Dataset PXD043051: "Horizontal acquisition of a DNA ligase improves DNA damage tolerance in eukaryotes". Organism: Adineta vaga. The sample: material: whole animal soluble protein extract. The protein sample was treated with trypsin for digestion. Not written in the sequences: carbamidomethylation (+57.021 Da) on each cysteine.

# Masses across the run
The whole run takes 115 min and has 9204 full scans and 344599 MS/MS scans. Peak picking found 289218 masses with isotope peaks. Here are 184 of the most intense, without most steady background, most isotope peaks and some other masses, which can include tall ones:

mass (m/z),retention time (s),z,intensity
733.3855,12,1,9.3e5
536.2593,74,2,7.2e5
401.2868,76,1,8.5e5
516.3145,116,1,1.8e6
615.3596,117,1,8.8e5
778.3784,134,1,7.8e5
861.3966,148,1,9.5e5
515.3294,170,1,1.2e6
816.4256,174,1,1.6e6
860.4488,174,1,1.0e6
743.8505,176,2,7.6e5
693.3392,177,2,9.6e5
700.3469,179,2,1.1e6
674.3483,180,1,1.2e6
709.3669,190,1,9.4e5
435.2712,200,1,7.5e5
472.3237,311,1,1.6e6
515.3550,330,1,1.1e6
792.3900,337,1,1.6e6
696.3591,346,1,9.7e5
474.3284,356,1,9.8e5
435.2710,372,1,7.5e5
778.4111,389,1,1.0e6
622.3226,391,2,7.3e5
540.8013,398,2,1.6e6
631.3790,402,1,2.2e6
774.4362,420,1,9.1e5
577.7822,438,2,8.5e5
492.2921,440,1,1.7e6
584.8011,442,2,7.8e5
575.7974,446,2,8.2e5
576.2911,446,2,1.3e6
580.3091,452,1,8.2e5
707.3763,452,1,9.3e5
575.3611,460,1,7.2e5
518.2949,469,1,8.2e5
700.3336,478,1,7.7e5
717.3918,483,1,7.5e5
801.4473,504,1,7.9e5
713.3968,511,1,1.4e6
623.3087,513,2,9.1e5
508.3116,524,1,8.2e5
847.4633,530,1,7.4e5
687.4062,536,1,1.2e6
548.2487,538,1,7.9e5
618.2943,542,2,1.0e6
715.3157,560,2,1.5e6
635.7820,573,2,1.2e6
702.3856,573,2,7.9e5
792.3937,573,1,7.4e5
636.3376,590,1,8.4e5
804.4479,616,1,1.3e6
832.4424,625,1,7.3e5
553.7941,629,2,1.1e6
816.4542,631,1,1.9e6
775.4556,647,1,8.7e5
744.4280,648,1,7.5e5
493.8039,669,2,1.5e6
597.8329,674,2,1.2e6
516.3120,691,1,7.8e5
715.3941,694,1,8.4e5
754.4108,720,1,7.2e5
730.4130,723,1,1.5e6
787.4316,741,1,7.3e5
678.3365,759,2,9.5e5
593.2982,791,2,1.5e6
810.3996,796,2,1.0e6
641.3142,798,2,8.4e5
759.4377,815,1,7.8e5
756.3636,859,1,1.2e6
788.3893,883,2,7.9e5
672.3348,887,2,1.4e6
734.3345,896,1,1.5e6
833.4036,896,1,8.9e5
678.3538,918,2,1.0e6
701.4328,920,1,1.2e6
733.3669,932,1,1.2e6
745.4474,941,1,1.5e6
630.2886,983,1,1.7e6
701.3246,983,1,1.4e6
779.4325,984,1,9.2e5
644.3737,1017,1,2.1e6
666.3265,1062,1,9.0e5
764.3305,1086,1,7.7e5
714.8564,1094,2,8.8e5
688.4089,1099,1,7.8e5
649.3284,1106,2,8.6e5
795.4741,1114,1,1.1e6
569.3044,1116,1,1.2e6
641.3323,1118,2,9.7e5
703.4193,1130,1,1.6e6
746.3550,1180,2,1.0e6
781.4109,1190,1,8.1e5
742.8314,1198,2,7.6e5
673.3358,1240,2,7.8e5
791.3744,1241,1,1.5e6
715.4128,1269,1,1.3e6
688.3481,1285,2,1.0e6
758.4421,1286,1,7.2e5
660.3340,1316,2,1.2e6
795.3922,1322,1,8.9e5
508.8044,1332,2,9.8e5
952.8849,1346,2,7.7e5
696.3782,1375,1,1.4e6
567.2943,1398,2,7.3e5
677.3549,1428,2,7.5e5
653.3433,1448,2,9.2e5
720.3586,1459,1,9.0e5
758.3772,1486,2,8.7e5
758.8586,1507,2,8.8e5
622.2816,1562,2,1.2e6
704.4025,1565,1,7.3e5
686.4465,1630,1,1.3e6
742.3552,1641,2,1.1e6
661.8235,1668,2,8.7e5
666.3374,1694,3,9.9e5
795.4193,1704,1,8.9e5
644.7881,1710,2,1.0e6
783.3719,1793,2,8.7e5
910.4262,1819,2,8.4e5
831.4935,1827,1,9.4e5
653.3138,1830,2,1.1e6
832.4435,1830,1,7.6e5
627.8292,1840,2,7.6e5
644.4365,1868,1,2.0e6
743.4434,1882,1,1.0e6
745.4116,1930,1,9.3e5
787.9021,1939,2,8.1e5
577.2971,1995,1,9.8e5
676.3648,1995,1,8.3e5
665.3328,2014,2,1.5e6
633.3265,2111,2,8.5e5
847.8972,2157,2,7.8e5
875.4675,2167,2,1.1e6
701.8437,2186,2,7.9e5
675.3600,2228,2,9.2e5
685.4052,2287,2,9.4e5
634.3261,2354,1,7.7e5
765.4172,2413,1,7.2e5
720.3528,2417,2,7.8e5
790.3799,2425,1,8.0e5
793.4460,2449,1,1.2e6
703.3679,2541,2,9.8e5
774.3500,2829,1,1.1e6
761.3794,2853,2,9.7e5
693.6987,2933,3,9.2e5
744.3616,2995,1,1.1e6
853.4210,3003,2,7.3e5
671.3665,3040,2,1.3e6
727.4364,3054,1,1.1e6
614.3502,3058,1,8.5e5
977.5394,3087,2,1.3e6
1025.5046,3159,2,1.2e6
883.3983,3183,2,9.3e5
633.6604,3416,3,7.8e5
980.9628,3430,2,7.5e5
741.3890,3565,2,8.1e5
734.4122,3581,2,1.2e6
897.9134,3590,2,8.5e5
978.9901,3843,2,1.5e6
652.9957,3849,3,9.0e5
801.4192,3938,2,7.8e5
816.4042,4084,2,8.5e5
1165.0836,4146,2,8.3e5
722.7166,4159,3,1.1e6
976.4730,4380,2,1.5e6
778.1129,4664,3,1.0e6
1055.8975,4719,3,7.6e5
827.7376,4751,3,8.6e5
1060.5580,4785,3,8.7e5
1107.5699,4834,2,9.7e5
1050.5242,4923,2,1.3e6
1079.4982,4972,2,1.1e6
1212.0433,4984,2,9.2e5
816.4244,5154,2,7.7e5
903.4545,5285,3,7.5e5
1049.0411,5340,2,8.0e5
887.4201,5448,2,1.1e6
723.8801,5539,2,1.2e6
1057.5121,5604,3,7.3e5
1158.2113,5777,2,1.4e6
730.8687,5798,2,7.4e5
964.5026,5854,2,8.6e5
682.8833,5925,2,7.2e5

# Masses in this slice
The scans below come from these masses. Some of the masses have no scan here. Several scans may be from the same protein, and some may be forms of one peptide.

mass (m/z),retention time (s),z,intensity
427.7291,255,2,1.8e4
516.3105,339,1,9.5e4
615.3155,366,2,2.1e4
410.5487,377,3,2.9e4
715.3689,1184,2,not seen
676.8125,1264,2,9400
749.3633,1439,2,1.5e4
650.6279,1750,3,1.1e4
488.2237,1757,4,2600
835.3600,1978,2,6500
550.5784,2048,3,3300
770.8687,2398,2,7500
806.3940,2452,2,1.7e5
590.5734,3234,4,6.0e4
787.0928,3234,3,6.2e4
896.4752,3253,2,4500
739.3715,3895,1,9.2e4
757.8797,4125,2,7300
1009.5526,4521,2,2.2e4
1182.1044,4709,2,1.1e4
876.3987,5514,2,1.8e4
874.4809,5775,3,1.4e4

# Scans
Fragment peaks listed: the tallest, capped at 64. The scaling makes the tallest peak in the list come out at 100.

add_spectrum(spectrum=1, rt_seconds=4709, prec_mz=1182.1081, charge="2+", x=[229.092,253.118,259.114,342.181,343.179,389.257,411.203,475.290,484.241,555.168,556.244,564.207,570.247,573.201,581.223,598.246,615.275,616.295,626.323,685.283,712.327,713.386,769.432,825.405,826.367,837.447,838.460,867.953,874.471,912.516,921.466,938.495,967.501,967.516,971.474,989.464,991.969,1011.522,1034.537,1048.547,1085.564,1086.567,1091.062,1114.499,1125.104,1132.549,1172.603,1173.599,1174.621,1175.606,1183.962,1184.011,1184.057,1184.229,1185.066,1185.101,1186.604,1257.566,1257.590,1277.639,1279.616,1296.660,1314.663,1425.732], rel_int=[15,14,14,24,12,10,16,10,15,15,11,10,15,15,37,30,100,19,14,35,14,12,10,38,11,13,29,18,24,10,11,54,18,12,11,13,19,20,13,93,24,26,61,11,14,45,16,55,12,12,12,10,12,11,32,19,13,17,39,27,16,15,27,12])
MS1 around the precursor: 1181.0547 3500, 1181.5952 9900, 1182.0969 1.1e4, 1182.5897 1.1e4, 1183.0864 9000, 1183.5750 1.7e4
Suggested sequence: NNLSGEPLLFTQPDFTNLNTK (very high)
Protein: Uncharacterized protein (IZO911_LOCUS36799, A0A815HGL0, Adineta steineri)
Assignments: 229.092 = b2 | 342.181 = b3 | 411.203 = b4-H2O | 475.290 = y4 | 598.246 = b6-NH3 | 615.275 = b6 | 712.327 = b7 | 825.405 = b8 | 837.447 = y7 | 921.466 = b9-NH3 | 938.495 = b9 | 1011.522 = y18^2 | 1085.564 = b10 | 1086.567 = b10 13C | 1173.599 = prec-NH3^2 | 1186.604 = b11 | 1296.660 = b12-H2O | 1314.663 = b12

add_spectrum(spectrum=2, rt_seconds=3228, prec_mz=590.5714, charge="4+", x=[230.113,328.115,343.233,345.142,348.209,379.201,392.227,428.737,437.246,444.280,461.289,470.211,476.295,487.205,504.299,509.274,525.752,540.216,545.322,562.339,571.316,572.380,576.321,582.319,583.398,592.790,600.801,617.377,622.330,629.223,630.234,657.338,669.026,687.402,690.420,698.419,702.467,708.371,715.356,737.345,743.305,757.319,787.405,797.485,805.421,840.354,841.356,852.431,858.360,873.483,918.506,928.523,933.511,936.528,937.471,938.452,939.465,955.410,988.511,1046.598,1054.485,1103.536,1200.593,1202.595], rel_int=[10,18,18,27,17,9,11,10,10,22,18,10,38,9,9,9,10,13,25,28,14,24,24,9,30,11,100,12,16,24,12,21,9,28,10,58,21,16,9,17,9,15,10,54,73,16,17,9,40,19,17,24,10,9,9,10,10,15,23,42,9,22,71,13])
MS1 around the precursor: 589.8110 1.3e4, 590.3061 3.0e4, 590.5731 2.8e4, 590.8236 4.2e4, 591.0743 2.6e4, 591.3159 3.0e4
Suggested sequence: LKPHLLSQEIPDDWDKTPVK (moderate)
Assignments: 328.115 = internal PDD | 343.233 = y3 | 345.142 = internal SQE | 428.737 = y7-NH3^2 | 437.246 = y7^2 | 444.280 = y4 | 461.289 = internal PHLL | 476.295 = b4 | 572.380 = y5 | 600.801 = y10^2 | 629.223 = internal PDDWD | 657.338 = y11^2 | 687.402 = y6 | 702.467 = b6 | 757.319 = internal PDDWDK | 873.483 = y7 | 988.511 = y8 | 1046.598 = b9 | 1103.536 = y9 | 1200.593 = y10

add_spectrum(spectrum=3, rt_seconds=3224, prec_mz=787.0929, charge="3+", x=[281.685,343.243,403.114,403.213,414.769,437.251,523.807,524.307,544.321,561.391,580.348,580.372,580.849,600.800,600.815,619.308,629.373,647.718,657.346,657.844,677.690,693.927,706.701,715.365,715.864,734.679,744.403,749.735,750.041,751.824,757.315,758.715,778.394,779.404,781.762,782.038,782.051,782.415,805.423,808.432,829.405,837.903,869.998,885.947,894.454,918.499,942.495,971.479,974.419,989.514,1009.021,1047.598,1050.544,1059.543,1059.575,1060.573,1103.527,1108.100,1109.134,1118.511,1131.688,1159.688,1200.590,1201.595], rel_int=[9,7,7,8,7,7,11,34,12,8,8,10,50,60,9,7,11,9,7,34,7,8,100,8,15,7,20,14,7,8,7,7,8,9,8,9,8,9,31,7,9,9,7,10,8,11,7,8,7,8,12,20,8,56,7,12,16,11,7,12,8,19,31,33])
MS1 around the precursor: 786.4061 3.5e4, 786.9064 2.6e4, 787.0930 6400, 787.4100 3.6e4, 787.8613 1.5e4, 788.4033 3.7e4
Suggested sequence: LKPHLLSQEIPDDWDKTPVK (moderate)
Assignments: 437.251 = y7^2 | 523.807 = b9^2 | 580.348 = b10^2 | 600.800 = y10^2 | 657.346 = y11^2 | 706.701 = y18^3 | 757.315 = internal PDDWDK | 829.405 = y14^2 | 885.947 = y15^2 | 894.454 = b15^2 | 942.495 = y16^2 | 971.479 = y8-NH3 | 1009.021 = b17^2 | 1050.544 = y18-H2O^2 | 1059.543 = y18^2 | 1103.527 = y9 | 1131.688 = a10 | 1159.688 = b10 | 1200.590 = y10 | 1201.595 = y10 13C

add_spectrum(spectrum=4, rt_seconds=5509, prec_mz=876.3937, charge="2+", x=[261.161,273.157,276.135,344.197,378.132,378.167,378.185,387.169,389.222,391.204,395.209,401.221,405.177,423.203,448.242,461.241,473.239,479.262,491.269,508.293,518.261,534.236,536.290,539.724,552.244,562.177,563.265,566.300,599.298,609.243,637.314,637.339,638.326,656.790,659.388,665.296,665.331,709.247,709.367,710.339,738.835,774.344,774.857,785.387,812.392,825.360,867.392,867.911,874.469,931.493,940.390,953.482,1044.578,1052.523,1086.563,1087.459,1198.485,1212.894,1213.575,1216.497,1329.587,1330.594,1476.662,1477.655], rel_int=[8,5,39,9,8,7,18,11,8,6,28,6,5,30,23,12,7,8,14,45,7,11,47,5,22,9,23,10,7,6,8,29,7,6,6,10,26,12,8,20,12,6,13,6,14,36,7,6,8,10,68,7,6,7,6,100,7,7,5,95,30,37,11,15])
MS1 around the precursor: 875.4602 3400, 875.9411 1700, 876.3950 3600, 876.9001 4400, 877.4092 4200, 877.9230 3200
Suggested sequence: GFAFLEFDDFDSVDK (very high)
Protein: RRM domain-containing protein (XAT740_LOCUS30397, A0A815FUN8, Adineta ricciae)
Assignments: 261.161 = internal FL | 276.135 = b3 | 378.132 = internal FDD | 395.209 = a4 | 423.203 = b4 | 448.242 = y4 | 461.241 = internal AFLE | 479.262 = internal FAFL | 508.293 = a5 | 536.290 = b5 | 563.265 = y5 | 637.339 = a6 | 656.790 = y11-NH3^2 | 665.296 = y11^2 | 665.331 = b6 | 710.339 = y6 | 738.835 = y12^2 | 774.344 = y13^2 | 812.392 = b7 | 825.360 = y7 | 867.392 = prec-H2O^2 | 940.390 = y8 | 1087.459 = y9 | 1198.485 = y10-H2O | 1216.497 = y10 | 1329.587 = y11 | 1330.594 = y11 13C | 1476.662 = y12 | 1477.655 = y12 13C

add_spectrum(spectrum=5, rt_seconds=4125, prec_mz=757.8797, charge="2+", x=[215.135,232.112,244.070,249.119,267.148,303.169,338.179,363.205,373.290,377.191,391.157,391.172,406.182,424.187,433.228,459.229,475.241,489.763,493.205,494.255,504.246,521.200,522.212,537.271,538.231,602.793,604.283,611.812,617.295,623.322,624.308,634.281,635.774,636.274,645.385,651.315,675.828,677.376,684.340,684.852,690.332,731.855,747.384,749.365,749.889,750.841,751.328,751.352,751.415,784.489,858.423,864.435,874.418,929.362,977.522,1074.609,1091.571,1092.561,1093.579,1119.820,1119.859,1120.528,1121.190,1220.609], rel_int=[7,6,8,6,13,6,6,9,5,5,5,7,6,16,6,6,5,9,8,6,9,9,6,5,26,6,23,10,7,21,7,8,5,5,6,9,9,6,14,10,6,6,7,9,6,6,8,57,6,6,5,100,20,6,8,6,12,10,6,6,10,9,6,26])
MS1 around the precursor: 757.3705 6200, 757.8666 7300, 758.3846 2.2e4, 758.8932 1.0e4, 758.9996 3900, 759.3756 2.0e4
Suggested sequence: FFENIIFEHYR (very high)
Protein: Uncharacterized protein (IZO911_LOCUS36799, A0A815HGL0, Adineta steineri)
Assignments: 267.148 = a2 | 338.179 = y2 | 406.182 = b3-H2O | 424.187 = b3 | 475.241 = y3 | 504.246 = internal FENI | 521.200 = b4-NH3 | 538.231 = b4 | 604.283 = y4 | 623.322 = a5 | 634.281 = b5-NH3 | 651.315 = b5 | 675.828 = y10-NH3^2 | 684.340 = y10^2 | 749.365 = prec-NH3^2 | 751.352 = y5 | 864.435 = y6 | 977.522 = y7 | 1091.571 = y8 | 1220.609 = y9

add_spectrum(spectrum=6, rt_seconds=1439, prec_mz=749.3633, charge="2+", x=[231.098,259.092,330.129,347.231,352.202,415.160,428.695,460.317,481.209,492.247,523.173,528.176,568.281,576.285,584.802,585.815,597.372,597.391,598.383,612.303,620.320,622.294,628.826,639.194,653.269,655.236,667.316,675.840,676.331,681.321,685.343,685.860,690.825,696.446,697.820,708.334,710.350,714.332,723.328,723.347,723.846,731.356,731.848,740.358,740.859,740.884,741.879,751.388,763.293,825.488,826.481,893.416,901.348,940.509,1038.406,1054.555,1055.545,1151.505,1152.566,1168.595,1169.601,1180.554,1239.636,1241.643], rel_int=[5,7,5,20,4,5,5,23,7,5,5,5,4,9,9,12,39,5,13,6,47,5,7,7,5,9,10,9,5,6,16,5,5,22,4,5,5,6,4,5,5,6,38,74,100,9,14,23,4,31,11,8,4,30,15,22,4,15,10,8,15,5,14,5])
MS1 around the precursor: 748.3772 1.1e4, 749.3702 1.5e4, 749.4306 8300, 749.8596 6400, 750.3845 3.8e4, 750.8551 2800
Suggested sequence: EEANNDEVHLTVK (very high)
Protein: RRM domain-containing protein (XAT740_LOCUS30397, A0A815FUN8, Adineta ricciae)
Assignments: 231.098 = a2 | 259.092 = b2 | 330.129 = b3 | 347.231 = y3 | 415.160 = internal ANND | 460.317 = y4 | 576.285 = y10-NH3^2 | 584.802 = y10^2 | 597.372 = y5 | 620.320 = y11^2 | 655.236 = b6-H2O | 667.316 = b12-H2O^2 | 675.840 = y12-H2O^2 | 676.331 = y12-NH3^2 | 696.446 = y6 | 740.358 = prec-H2O^2 | 740.859 = prec-NH3^2 | 825.488 = y7 | 901.348 = b8 | 940.509 = y8 | 1038.406 = b9 | 1054.555 = y9 | 1151.505 = b10 | 1168.595 = y10 | 1239.636 = y11

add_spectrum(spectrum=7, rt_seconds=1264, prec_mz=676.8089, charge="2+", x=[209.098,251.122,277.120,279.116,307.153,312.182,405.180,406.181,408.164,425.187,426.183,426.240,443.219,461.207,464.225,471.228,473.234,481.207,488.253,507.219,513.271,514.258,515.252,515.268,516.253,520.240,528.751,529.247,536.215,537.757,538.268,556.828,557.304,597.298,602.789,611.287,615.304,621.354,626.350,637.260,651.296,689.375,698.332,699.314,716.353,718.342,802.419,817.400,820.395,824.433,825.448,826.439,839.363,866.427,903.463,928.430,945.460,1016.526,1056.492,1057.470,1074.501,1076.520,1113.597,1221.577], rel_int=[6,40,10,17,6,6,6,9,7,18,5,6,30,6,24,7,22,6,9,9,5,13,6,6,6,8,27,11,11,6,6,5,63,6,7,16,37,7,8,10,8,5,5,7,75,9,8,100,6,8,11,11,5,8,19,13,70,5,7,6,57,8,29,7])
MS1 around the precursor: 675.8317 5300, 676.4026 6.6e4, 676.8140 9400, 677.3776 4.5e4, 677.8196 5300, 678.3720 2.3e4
Suggested sequence: MFEQTTTAHMR (very high)
Protein: Uncharacterized protein (EDS130_LOCUS5511, A0A813TU91, Adineta ricciae)
Assignments: 251.122 = a2 | 277.120 = internal FE | 279.116 = b2 | 405.180 = internal FEQ | 408.164 = b3 | 443.219 = y3 | 464.225 = y8-H2O^2 | 473.234 = y8^2 | 514.258 = y4 | 528.751 = y9-H2O^2 | 529.247 = y9-NH3^2 | 536.215 = b4 | 537.757 = y9^2 | 597.298 = y5-H2O | 611.287 = y10^2 | 615.304 = y5 | 637.260 = b5 | 716.353 = y6 | 817.400 = y7 | 839.363 = b7 | 928.430 = y8-NH3 | 945.460 = y8 | 1056.492 = y9-H2O | 1057.470 = y9-NH3 | 1074.501 = y9 | 1221.577 = y10

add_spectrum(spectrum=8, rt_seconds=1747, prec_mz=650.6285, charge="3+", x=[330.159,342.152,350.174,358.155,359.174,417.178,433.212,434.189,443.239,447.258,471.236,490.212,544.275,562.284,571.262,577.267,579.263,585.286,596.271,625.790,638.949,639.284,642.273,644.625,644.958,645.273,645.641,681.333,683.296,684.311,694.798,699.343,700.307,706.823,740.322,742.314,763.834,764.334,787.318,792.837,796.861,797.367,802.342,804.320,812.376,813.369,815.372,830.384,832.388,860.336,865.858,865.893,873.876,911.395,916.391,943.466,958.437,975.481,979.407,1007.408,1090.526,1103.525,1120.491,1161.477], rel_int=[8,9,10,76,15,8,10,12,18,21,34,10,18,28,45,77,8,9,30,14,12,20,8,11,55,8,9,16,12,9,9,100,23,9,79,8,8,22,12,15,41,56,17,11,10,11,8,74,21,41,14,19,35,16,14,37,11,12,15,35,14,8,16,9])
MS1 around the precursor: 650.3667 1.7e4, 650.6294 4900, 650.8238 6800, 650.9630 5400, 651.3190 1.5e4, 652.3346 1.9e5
Suggested sequence: none found

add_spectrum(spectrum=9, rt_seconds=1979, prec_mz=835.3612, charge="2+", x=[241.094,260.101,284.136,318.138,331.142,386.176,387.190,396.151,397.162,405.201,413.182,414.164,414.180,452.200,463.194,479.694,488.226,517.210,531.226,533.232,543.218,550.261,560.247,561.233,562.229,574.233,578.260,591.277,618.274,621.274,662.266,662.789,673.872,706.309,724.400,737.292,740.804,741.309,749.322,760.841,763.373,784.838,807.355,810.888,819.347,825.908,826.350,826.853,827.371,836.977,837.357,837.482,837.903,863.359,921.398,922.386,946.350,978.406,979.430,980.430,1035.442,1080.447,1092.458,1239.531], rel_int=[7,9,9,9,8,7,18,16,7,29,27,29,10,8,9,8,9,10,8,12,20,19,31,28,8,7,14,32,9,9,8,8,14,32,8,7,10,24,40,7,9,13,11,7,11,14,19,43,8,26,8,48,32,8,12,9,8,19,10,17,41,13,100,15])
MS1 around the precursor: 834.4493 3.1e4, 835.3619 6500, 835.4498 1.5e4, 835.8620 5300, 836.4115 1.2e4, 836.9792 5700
Suggested sequence: TAGSNFGGGNTDWEEK (very high)
Protein: EGF-like domain-containing protein (EDS130_LOCUS11962, A0A814CIB5, Adineta ricciae)
Assignments: 387.190 = y3-H2O | 405.201 = y3 | 413.182 = b5-H2O | 414.164 = b5-NH3 | 517.210 = internal NTDW | 550.261 = a6 | 560.247 = b6-H2O | 561.233 = b6-NH3 | 578.260 = b6 | 591.277 = y4 | 706.309 = y5 | 740.804 = y14-NH3^2 | 749.322 = b9 | 784.838 = y15^2 | 807.355 = y6 | 826.350 = prec-H2O^2 | 826.853 = prec-NH3^2 | 863.359 = b10 | 921.398 = y7 | 978.406 = y8 | 1035.442 = y9 | 1092.458 = y10 | 1239.531 = y11

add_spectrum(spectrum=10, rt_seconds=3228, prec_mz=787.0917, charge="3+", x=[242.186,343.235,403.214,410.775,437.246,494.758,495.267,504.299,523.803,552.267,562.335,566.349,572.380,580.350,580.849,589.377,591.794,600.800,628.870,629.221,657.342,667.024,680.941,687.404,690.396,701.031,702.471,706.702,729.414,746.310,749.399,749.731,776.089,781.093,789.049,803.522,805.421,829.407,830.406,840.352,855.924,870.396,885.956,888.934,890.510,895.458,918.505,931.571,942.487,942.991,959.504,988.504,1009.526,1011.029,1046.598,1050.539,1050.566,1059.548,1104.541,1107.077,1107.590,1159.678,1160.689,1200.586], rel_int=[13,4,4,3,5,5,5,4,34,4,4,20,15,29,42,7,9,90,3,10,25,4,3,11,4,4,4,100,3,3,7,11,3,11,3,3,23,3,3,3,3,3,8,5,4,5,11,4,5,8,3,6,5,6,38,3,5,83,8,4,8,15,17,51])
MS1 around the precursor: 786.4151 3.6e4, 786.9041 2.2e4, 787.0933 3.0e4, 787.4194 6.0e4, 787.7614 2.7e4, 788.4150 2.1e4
Suggested sequence: LKPHLLSQEIPDDWDKTPVK (moderate)
Assignments: 242.186 = b2 | 343.235 = y3 | 437.246 = y7^2 | 494.758 = y8^2 | 523.803 = b9^2 | 552.267 = y9^2 | 572.380 = y5 | 580.350 = b10^2 | 580.849 = b10^2 13C | 589.377 = b5 | 591.794 = y10-H2O^2 | 600.800 = y10^2 | 628.870 = b11^2 | 629.221 = internal PDDWD | 657.342 = y11^2 | 687.404 = y6 | 702.471 = b6 | 706.702 = y18^3 | 749.399 = y19^3 | 749.731 = y19^3 13C | 781.093 = prec-H2O^3 | 829.407 = y14^2 | 885.956 = y15^2 | 942.487 = y16^2 | 942.991 = y16^2 13C | 988.504 = y8 | 1011.029 = y17^2 | 1046.598 = b9 | 1050.539 = y18-H2O^2 | 1059.548 = y18^2 | 1107.077 = b19^2 | 1159.678 = b10 | 1160.689 = b10 13C | 1200.586 = y10

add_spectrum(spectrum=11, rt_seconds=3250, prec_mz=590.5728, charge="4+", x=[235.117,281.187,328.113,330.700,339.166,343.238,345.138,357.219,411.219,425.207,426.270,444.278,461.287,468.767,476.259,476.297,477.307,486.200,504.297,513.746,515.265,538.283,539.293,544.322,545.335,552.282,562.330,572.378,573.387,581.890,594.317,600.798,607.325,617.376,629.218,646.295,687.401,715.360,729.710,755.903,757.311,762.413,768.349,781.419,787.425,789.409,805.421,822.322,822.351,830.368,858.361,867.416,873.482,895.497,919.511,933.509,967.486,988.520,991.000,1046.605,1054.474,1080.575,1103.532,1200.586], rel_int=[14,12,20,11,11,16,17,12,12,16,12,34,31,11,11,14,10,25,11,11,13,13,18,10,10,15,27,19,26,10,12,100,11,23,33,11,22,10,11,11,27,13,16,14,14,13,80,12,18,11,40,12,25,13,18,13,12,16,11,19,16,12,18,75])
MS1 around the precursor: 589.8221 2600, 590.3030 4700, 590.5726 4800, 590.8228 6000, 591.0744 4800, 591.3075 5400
Suggested sequence: LKPHLLSQEIPDDWDKTPVK (moderate)
Assignments: 328.113 = internal PDD | 343.238 = y3 | 345.138 = internal SQE | 426.270 = y4-H2O | 444.278 = y4 | 461.287 = internal PHLL | 476.297 = b4 | 552.282 = y9^2 | 572.378 = y5 | 600.798 = y10^2 | 629.218 = internal PDDWD | 687.401 = y6 | 757.311 = internal PDDWDK | 873.482 = y7 | 988.520 = y8 | 1046.605 = b9 | 1103.532 = y9 | 1200.586 = y10

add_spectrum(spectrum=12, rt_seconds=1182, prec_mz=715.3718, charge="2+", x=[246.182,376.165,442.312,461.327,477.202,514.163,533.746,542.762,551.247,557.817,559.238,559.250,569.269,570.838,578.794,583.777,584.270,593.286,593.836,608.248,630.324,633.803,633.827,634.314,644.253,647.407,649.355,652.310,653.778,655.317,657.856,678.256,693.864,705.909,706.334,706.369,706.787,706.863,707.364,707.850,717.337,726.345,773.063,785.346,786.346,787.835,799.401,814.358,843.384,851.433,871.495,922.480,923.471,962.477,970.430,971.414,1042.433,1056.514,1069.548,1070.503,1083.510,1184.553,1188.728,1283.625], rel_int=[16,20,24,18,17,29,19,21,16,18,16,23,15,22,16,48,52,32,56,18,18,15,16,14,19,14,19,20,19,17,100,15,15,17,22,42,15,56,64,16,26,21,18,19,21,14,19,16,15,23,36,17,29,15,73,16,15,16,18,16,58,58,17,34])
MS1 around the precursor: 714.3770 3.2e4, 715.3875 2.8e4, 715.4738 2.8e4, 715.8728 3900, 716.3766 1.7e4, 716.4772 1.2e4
Suggested sequence: DEASRPEGQLTVK (very high)
Protein: RRM domain-containing protein (XAT740_LOCUS30397, A0A815FUN8, Adineta ricciae)
Assignments: 246.182 = y2 | 477.202 = b9-NH3^2 | 533.746 = b10-NH3^2 | 557.817 = y10^2 | 559.250 = b5 | 583.777 = b11-H2O^2 | 584.270 = b11-NH3^2 | 633.803 = b12-NH3^2 | 657.856 = y12^2 | 706.369 = prec-H2O^2 | 706.863 = prec-NH3^2 | 707.364 = prec-NH3^2 13C | 785.346 = b7 | 871.495 = y8 | 970.430 = b9 | 1083.510 = b10 | 1184.553 = b11 | 1283.625 = b12

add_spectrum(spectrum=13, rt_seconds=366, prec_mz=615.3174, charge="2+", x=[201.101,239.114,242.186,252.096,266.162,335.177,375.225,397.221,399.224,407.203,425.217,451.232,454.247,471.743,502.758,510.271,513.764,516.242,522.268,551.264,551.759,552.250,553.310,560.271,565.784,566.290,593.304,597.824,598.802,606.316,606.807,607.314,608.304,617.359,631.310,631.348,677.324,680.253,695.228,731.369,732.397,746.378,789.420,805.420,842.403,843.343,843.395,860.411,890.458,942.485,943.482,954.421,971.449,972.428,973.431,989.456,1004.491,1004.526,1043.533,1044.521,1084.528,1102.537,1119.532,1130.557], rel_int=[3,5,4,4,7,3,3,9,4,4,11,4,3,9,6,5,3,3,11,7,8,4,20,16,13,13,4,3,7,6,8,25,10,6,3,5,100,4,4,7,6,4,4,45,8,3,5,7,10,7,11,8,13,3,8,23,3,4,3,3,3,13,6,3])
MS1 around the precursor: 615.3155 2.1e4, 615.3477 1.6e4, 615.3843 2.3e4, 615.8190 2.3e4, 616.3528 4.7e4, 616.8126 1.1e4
Suggested sequence: VSTHKPEFER (very high)
Protein: Coactosin-like protein (BJG266_LOCUS6713, A0A818JPD8, Adineta steineri)
Assignments: 239.114 = internal TH | 266.162 = internal HK | 397.221 = a4 | 407.203 = b4-H2O | 425.217 = b4 | 451.232 = y3 | 471.743 = y7^2 | 522.268 = y8^2 | 553.310 = b5 | 565.784 = y9^2 | 566.290 = y9^2 13C | 606.316 = prec-H2O^2 | 606.807 = prec-NH3^2 | 677.324 = y5 | 805.420 = y6 | 942.485 = y7 | 1043.533 = y8 | 1130.557 = y9

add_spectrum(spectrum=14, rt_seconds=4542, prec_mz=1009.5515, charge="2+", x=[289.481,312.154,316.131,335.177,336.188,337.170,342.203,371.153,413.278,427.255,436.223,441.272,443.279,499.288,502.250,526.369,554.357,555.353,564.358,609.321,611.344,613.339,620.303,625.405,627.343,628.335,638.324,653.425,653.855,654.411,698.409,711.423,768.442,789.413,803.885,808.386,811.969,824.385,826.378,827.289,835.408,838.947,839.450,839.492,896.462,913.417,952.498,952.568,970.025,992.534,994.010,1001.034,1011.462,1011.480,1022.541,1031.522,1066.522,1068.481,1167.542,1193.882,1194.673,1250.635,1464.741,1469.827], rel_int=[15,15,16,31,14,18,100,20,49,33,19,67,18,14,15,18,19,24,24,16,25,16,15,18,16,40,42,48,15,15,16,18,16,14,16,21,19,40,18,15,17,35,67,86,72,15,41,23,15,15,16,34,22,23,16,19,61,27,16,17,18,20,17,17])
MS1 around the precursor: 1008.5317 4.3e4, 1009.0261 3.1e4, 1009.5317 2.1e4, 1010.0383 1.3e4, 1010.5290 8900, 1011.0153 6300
Suggested sequence: no reliable match

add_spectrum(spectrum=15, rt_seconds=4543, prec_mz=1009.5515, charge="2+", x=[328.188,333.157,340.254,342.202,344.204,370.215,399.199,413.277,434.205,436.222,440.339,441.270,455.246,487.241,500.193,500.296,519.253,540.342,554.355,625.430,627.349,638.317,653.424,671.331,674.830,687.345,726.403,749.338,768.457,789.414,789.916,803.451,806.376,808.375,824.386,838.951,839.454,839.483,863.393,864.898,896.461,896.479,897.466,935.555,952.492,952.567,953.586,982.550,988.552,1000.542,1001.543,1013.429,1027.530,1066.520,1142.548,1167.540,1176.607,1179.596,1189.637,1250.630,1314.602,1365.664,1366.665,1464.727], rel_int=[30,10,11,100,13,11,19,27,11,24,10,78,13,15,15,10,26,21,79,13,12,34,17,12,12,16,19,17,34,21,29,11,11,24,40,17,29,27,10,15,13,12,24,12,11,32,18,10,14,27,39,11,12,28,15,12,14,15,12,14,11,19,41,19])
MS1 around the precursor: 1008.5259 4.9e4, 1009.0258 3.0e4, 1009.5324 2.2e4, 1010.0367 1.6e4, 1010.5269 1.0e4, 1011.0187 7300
Suggested sequence: no confident match

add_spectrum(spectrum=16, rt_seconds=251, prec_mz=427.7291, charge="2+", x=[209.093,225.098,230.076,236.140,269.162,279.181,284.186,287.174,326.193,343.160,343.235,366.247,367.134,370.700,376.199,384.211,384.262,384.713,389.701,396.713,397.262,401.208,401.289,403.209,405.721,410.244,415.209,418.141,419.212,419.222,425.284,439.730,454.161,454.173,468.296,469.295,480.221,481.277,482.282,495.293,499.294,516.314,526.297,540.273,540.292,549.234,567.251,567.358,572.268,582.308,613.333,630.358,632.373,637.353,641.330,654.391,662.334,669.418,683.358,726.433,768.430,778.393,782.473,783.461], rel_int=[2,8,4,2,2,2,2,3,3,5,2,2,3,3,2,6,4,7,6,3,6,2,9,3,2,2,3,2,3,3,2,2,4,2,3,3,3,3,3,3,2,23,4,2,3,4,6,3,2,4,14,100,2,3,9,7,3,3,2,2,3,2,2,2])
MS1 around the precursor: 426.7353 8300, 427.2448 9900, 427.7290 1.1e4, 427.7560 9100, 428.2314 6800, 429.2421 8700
Suggested sequence: HSNDLLR (moderate); SHNDLLR (very low)
The order of two neighbouring residues is in doubt.
Protein: PLAT domain-containing protein (EDS130_LOCUS16880, A0A815XBY1, Adineta ricciae), if the peptide is right
Assignments (best match): 225.098 = b2 | 230.076 = internal ND | 343.160 = internal NDL | 384.262 = y3-NH3 | 401.289 = y3 | 419.212 = prec-NH3^2 | 454.173 = b4 | 499.294 = y4-NH3 | 516.314 = y4 | 567.251 = b5 | 613.333 = y5-NH3 | 630.358 = y5 | 662.334 = b6-H2O

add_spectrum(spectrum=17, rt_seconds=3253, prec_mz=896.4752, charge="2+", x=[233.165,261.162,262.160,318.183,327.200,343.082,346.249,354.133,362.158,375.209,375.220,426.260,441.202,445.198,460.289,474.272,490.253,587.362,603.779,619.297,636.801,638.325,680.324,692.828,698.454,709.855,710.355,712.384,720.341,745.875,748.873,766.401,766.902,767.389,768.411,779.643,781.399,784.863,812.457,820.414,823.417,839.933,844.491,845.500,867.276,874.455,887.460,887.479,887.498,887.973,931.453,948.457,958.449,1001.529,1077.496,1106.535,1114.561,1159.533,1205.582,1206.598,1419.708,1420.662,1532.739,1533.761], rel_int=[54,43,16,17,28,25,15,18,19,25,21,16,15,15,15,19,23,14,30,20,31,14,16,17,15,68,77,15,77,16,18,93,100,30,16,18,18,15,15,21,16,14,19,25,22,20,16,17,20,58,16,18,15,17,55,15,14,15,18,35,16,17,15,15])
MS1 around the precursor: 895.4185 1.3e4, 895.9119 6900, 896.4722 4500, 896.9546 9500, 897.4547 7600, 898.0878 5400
Suggested sequence: LFIGGVKEEVSE[Methyl]DDLK (moderate); LFIGGVKEEVSED[Methyl]DLK (very low)
The site of the modification is ambiguous.
Protein: RRM domain-containing protein (XAT740_LOCUS30397, A0A815FUN8, Adineta ricciae), if the peptide is right
Assignments (best match): 233.165 = a2 | 261.162 = b2 | 318.183 = internal FIG | 346.249 = a3 | 375.220 = y3 | 490.253 = y4 | 587.362 = b6 | 709.855 = y13^2 | 710.355 = y13^2 13C | 720.341 = y6 | 766.401 = y14^2 | 766.902 = y14^2 13C | 823.417 = b15^2 | 839.933 = y15^2 | 844.491 = b8 | 887.460 = prec-H2O^2 | 887.973 = prec-NH3^2 | 948.457 = y8 | 1077.496 = y9 | 1205.582 = y10 | 1532.739 = b14

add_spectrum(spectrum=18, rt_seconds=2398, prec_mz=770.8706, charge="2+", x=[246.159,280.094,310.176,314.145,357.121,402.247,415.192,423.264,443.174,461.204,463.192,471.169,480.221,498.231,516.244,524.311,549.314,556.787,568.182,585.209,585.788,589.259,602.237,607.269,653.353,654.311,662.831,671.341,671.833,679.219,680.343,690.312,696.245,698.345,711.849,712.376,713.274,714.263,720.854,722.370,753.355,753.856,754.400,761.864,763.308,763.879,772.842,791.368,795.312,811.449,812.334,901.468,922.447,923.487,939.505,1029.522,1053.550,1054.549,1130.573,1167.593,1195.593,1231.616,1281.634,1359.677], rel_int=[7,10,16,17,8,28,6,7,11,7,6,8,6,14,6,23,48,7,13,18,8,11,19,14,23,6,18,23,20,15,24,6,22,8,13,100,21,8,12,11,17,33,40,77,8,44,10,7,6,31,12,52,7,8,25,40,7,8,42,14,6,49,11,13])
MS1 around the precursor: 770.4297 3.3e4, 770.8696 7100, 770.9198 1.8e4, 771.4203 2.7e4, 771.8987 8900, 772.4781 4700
Suggested sequence: QMNNNQVYFGVAR (very high)
Protein: Coactosin-like protein (BJG266_LOCUS6713, A0A818JPD8, Adineta steineri)
Assignments: 246.159 = y2 | 357.121 = b3-NH3 | 402.247 = y4 | 471.169 = b4-NH3 | 549.314 = y5 | 585.209 = b5-NH3 | 602.237 = b5 | 712.376 = y6 | 713.274 = b6-NH3 | 761.864 = prec-H2O^2 | 811.449 = y7 | 812.334 = b7-NH3 | 939.505 = y8 | 1053.550 = y9 | 1054.549 = y9 13C | 1167.593 = y10 | 1281.634 = y11

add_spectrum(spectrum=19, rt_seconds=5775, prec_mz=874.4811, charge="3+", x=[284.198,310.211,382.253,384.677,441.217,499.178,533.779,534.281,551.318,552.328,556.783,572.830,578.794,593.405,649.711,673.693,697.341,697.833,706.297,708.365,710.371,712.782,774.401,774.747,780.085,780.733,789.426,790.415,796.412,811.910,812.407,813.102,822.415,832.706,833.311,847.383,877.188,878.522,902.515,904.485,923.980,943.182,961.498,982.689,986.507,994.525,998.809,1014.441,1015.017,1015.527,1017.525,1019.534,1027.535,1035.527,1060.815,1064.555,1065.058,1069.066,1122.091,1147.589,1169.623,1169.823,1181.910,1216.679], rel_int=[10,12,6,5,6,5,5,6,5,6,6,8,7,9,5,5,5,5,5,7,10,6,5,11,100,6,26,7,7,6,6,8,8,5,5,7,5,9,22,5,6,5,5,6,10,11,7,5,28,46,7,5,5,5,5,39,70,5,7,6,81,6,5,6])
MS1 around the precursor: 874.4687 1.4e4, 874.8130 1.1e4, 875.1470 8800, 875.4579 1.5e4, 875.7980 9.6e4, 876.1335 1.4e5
Suggested sequence: ALVPIVGSNEQQLEQIITHSLFGK (high)
Protein: Uncharacterized protein (IZO911_LOCUS36799, A0A815HGL0, Adineta steineri)
Assignments: 284.198 = b3 | 310.211 = internal LVP | 551.318 = y5 | 593.405 = b6 | 780.085 = y21^3 | 789.426 = y7 | 813.102 = y22^3 | 902.515 = y8 | 986.507 = y17^2 | 1015.017 = y18^2 | 1015.527 = y18^2 13C | 1027.535 = b19-NH3^2 | 1064.555 = y19^2 | 1065.058 = y19^2 13C | 1169.623 = y21^2

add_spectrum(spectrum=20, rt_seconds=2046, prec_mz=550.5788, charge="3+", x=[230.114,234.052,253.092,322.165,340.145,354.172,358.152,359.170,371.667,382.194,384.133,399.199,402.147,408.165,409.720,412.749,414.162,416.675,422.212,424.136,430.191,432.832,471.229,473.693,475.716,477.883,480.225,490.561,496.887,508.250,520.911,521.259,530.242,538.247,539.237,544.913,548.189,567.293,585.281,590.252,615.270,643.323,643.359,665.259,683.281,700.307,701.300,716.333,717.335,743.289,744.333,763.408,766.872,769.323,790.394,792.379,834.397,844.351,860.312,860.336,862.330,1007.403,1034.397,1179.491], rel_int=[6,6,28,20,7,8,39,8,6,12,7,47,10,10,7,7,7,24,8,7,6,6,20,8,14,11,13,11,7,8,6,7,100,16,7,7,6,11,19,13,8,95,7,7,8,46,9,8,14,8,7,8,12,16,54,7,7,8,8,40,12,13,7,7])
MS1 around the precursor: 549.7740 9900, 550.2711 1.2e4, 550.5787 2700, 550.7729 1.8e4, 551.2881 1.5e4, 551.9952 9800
Suggested sequence: not identified

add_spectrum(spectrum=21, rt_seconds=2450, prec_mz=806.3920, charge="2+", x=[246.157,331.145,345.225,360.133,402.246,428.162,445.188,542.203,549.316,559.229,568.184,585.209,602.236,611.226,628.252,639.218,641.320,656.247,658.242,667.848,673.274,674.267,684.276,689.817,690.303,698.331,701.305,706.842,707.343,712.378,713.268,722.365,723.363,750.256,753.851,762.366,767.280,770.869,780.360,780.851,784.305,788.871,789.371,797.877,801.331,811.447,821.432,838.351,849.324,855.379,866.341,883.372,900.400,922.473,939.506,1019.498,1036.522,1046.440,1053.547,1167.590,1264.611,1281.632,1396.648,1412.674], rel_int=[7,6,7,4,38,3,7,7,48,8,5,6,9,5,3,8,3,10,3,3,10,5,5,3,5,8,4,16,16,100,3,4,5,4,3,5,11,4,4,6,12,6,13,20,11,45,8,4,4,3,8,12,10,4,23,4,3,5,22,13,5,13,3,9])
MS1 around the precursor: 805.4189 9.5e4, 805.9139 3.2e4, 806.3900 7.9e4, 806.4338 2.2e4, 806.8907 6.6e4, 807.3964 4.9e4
Compared with scan 18, this peptide measures about 71.04 Da heavier. Shared peaks include that scan's y4, y5, y6, y7, y8, y9, y10 and y11. Shifted by that mass: that scan's b5 to 673.274 (b6 here).
Suggested sequence: AQMNNNQVYFGVAR (very high)
Protein: Coactosin-like protein (BJG266_LOCUS6713, A0A818JPD8, Adineta steineri)
Assignments: 246.157 = y2 | 331.145 = b3 | 345.225 = y3 | 360.133 = internal MNN | 402.246 = y4 | 428.162 = b4-NH3 | 445.188 = b4 | 542.203 = b5-NH3 | 549.316 = y5 | 559.229 = b5 | 641.320 = y11^2 | 656.247 = b6-NH3 | 673.274 = b6 | 698.331 = y12-NH3^2 | 706.842 = y12^2 | 707.343 = y12^2 13C | 712.378 = y6 | 770.869 = y13^2 | 784.305 = b7-NH3 | 797.877 = prec-NH3^2 | 801.331 = b7 | 811.447 = y7 | 883.372 = b8-NH3 | 900.400 = b8 | 922.473 = y8-NH3 | 939.506 = y8 | 1036.522 = y9-NH3 | 1046.440 = b9-NH3 | 1053.547 = y9 | 1167.590 = y10 | 1264.611 = y11-NH3 | 1281.632 = y11 | 1412.674 = y12

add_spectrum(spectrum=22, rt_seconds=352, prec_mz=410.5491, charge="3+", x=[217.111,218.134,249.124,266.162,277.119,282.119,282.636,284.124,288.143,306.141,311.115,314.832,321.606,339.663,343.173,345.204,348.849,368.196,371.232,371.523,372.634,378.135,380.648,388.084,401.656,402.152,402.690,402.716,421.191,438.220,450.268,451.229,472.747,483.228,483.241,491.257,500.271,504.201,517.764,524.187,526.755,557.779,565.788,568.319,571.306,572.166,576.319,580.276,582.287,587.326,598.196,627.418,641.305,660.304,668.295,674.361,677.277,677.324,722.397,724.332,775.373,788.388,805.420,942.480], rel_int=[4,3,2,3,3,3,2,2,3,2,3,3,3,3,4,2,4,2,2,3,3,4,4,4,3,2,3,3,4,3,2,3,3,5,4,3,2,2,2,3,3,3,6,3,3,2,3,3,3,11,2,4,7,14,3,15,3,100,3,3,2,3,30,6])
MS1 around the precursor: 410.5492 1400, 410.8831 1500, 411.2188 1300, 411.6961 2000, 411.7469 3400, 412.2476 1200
The same neutral mass as scan 13, in a different charge state and at about the same time. Recurring here: scan 13's y3, y5, y6, y7 and y9^2.
Suggested sequence: VSTHKPEFER (very high)
Protein: Coactosin-like protein (BJG266_LOCUS6713, A0A818JPD8, Adineta steineri)
Assignments: 217.111 = y3-H2O^2 | 249.124 = internal EF-CO | 266.162 = internal HK | 277.119 = internal EF | 314.832 = y7^3 | 451.229 = y3 | 565.788 = y9^2 | 580.276 = y4 | 660.304 = y5-NH3 | 677.324 = y5 | 788.388 = y6-NH3 | 805.420 = y6 | 942.480 = y7

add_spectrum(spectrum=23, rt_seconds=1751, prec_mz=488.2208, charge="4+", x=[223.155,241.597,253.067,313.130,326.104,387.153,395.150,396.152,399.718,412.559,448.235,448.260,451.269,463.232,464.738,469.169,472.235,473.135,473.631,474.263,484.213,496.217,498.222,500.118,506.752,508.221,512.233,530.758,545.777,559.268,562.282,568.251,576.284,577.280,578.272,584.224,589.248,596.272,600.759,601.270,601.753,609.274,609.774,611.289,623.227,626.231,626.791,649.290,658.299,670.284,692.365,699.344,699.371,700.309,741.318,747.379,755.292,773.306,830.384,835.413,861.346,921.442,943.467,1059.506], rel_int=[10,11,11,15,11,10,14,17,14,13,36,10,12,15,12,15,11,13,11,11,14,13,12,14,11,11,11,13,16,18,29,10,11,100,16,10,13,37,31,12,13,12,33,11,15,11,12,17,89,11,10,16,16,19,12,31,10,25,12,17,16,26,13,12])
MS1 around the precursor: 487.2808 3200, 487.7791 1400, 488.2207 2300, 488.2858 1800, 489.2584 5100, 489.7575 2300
Suggested sequence: no peptide assigned

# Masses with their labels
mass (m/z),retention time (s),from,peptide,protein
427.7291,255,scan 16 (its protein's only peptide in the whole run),HSNDLLR (uncertain),"PLAT domain-containing protein (A0A815XBY1), if the peptide is right (rests on one peptide)"
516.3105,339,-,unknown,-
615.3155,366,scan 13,VSTHKPEFER,Coactosin-like protein (A0A818JPD8)
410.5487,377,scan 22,VSTHKPEFER,Coactosin-like protein (A0A818JPD8)
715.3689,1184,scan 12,DEASRPEGQLTVK,RRM domain-containing protein (A0A815FUN8)
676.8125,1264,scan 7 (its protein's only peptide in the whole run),MFEQTTTAHMR,Uncharacterized protein (A0A813TU91) (rests on one peptide)
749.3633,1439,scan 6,EEANNDEVHLTVK,RRM domain-containing protein (A0A815FUN8)
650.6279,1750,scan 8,unknown,-
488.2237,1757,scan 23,unknown,-
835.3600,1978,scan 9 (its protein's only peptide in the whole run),TAGSNFGGGNTDWEEK,EGF-like domain-containing protein (A0A814CIB5) (rests on one peptide)
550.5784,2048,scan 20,unknown,-
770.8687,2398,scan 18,QMNNNQVYFGVAR,Coactosin-like protein (A0A818JPD8)
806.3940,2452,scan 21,AQMNNNQVYFGVAR,Coactosin-like protein (A0A818JPD8)
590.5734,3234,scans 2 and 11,LKPHLLSQEIPDDWDKTPVK (uncertain),-
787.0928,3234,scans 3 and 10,LKPHLLSQEIPDDWDKTPVK (uncertain),-
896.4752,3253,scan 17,LFIGGVKEEVSE[Methyl]DDLK (uncertain),"RRM domain-containing protein (A0A815FUN8), if the peptide is right"
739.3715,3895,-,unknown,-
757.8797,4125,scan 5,FFENIIFEHYR,Uncharacterized protein (A0A815HGL0)
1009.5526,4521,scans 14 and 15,unknown,-
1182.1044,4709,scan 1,NNLSGEPLLFTQPDFTNLNTK,Uncharacterized protein (A0A815HGL0)
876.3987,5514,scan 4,GFAFLEFDDFDSVDK,RRM domain-containing protein (A0A815FUN8)
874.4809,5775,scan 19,ALVPIVGSNEQQLEQIITHSLFGK,Uncharacterized protein (A0A815HGL0)

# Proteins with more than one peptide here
- Scans 1, 5 and 19: 3 peptides of Uncharacterized protein (IZO911_LOCUS36799, A0A815HGL0, Adineta steineri). These scans cover residues 421-431, 1414-1437 and 1791-1811 of its 1947 residues.
- Scans 4, 6 and 12: 3 peptides of RRM domain-containing protein (XAT740_LOCUS30397, A0A815FUN8, Adineta ricciae). These scans cover residues 115-127, 466-478 and 519-533 of its 662 residues. Scan 17 may belong here too.
- Scans 13, 18, 21 and 22: 3 peptides of Coactosin-like protein (BJG266_LOCUS6713, A0A818JPD8, Adineta steineri). These scans cover residues 57-70 and 102-111 of its 152 residues.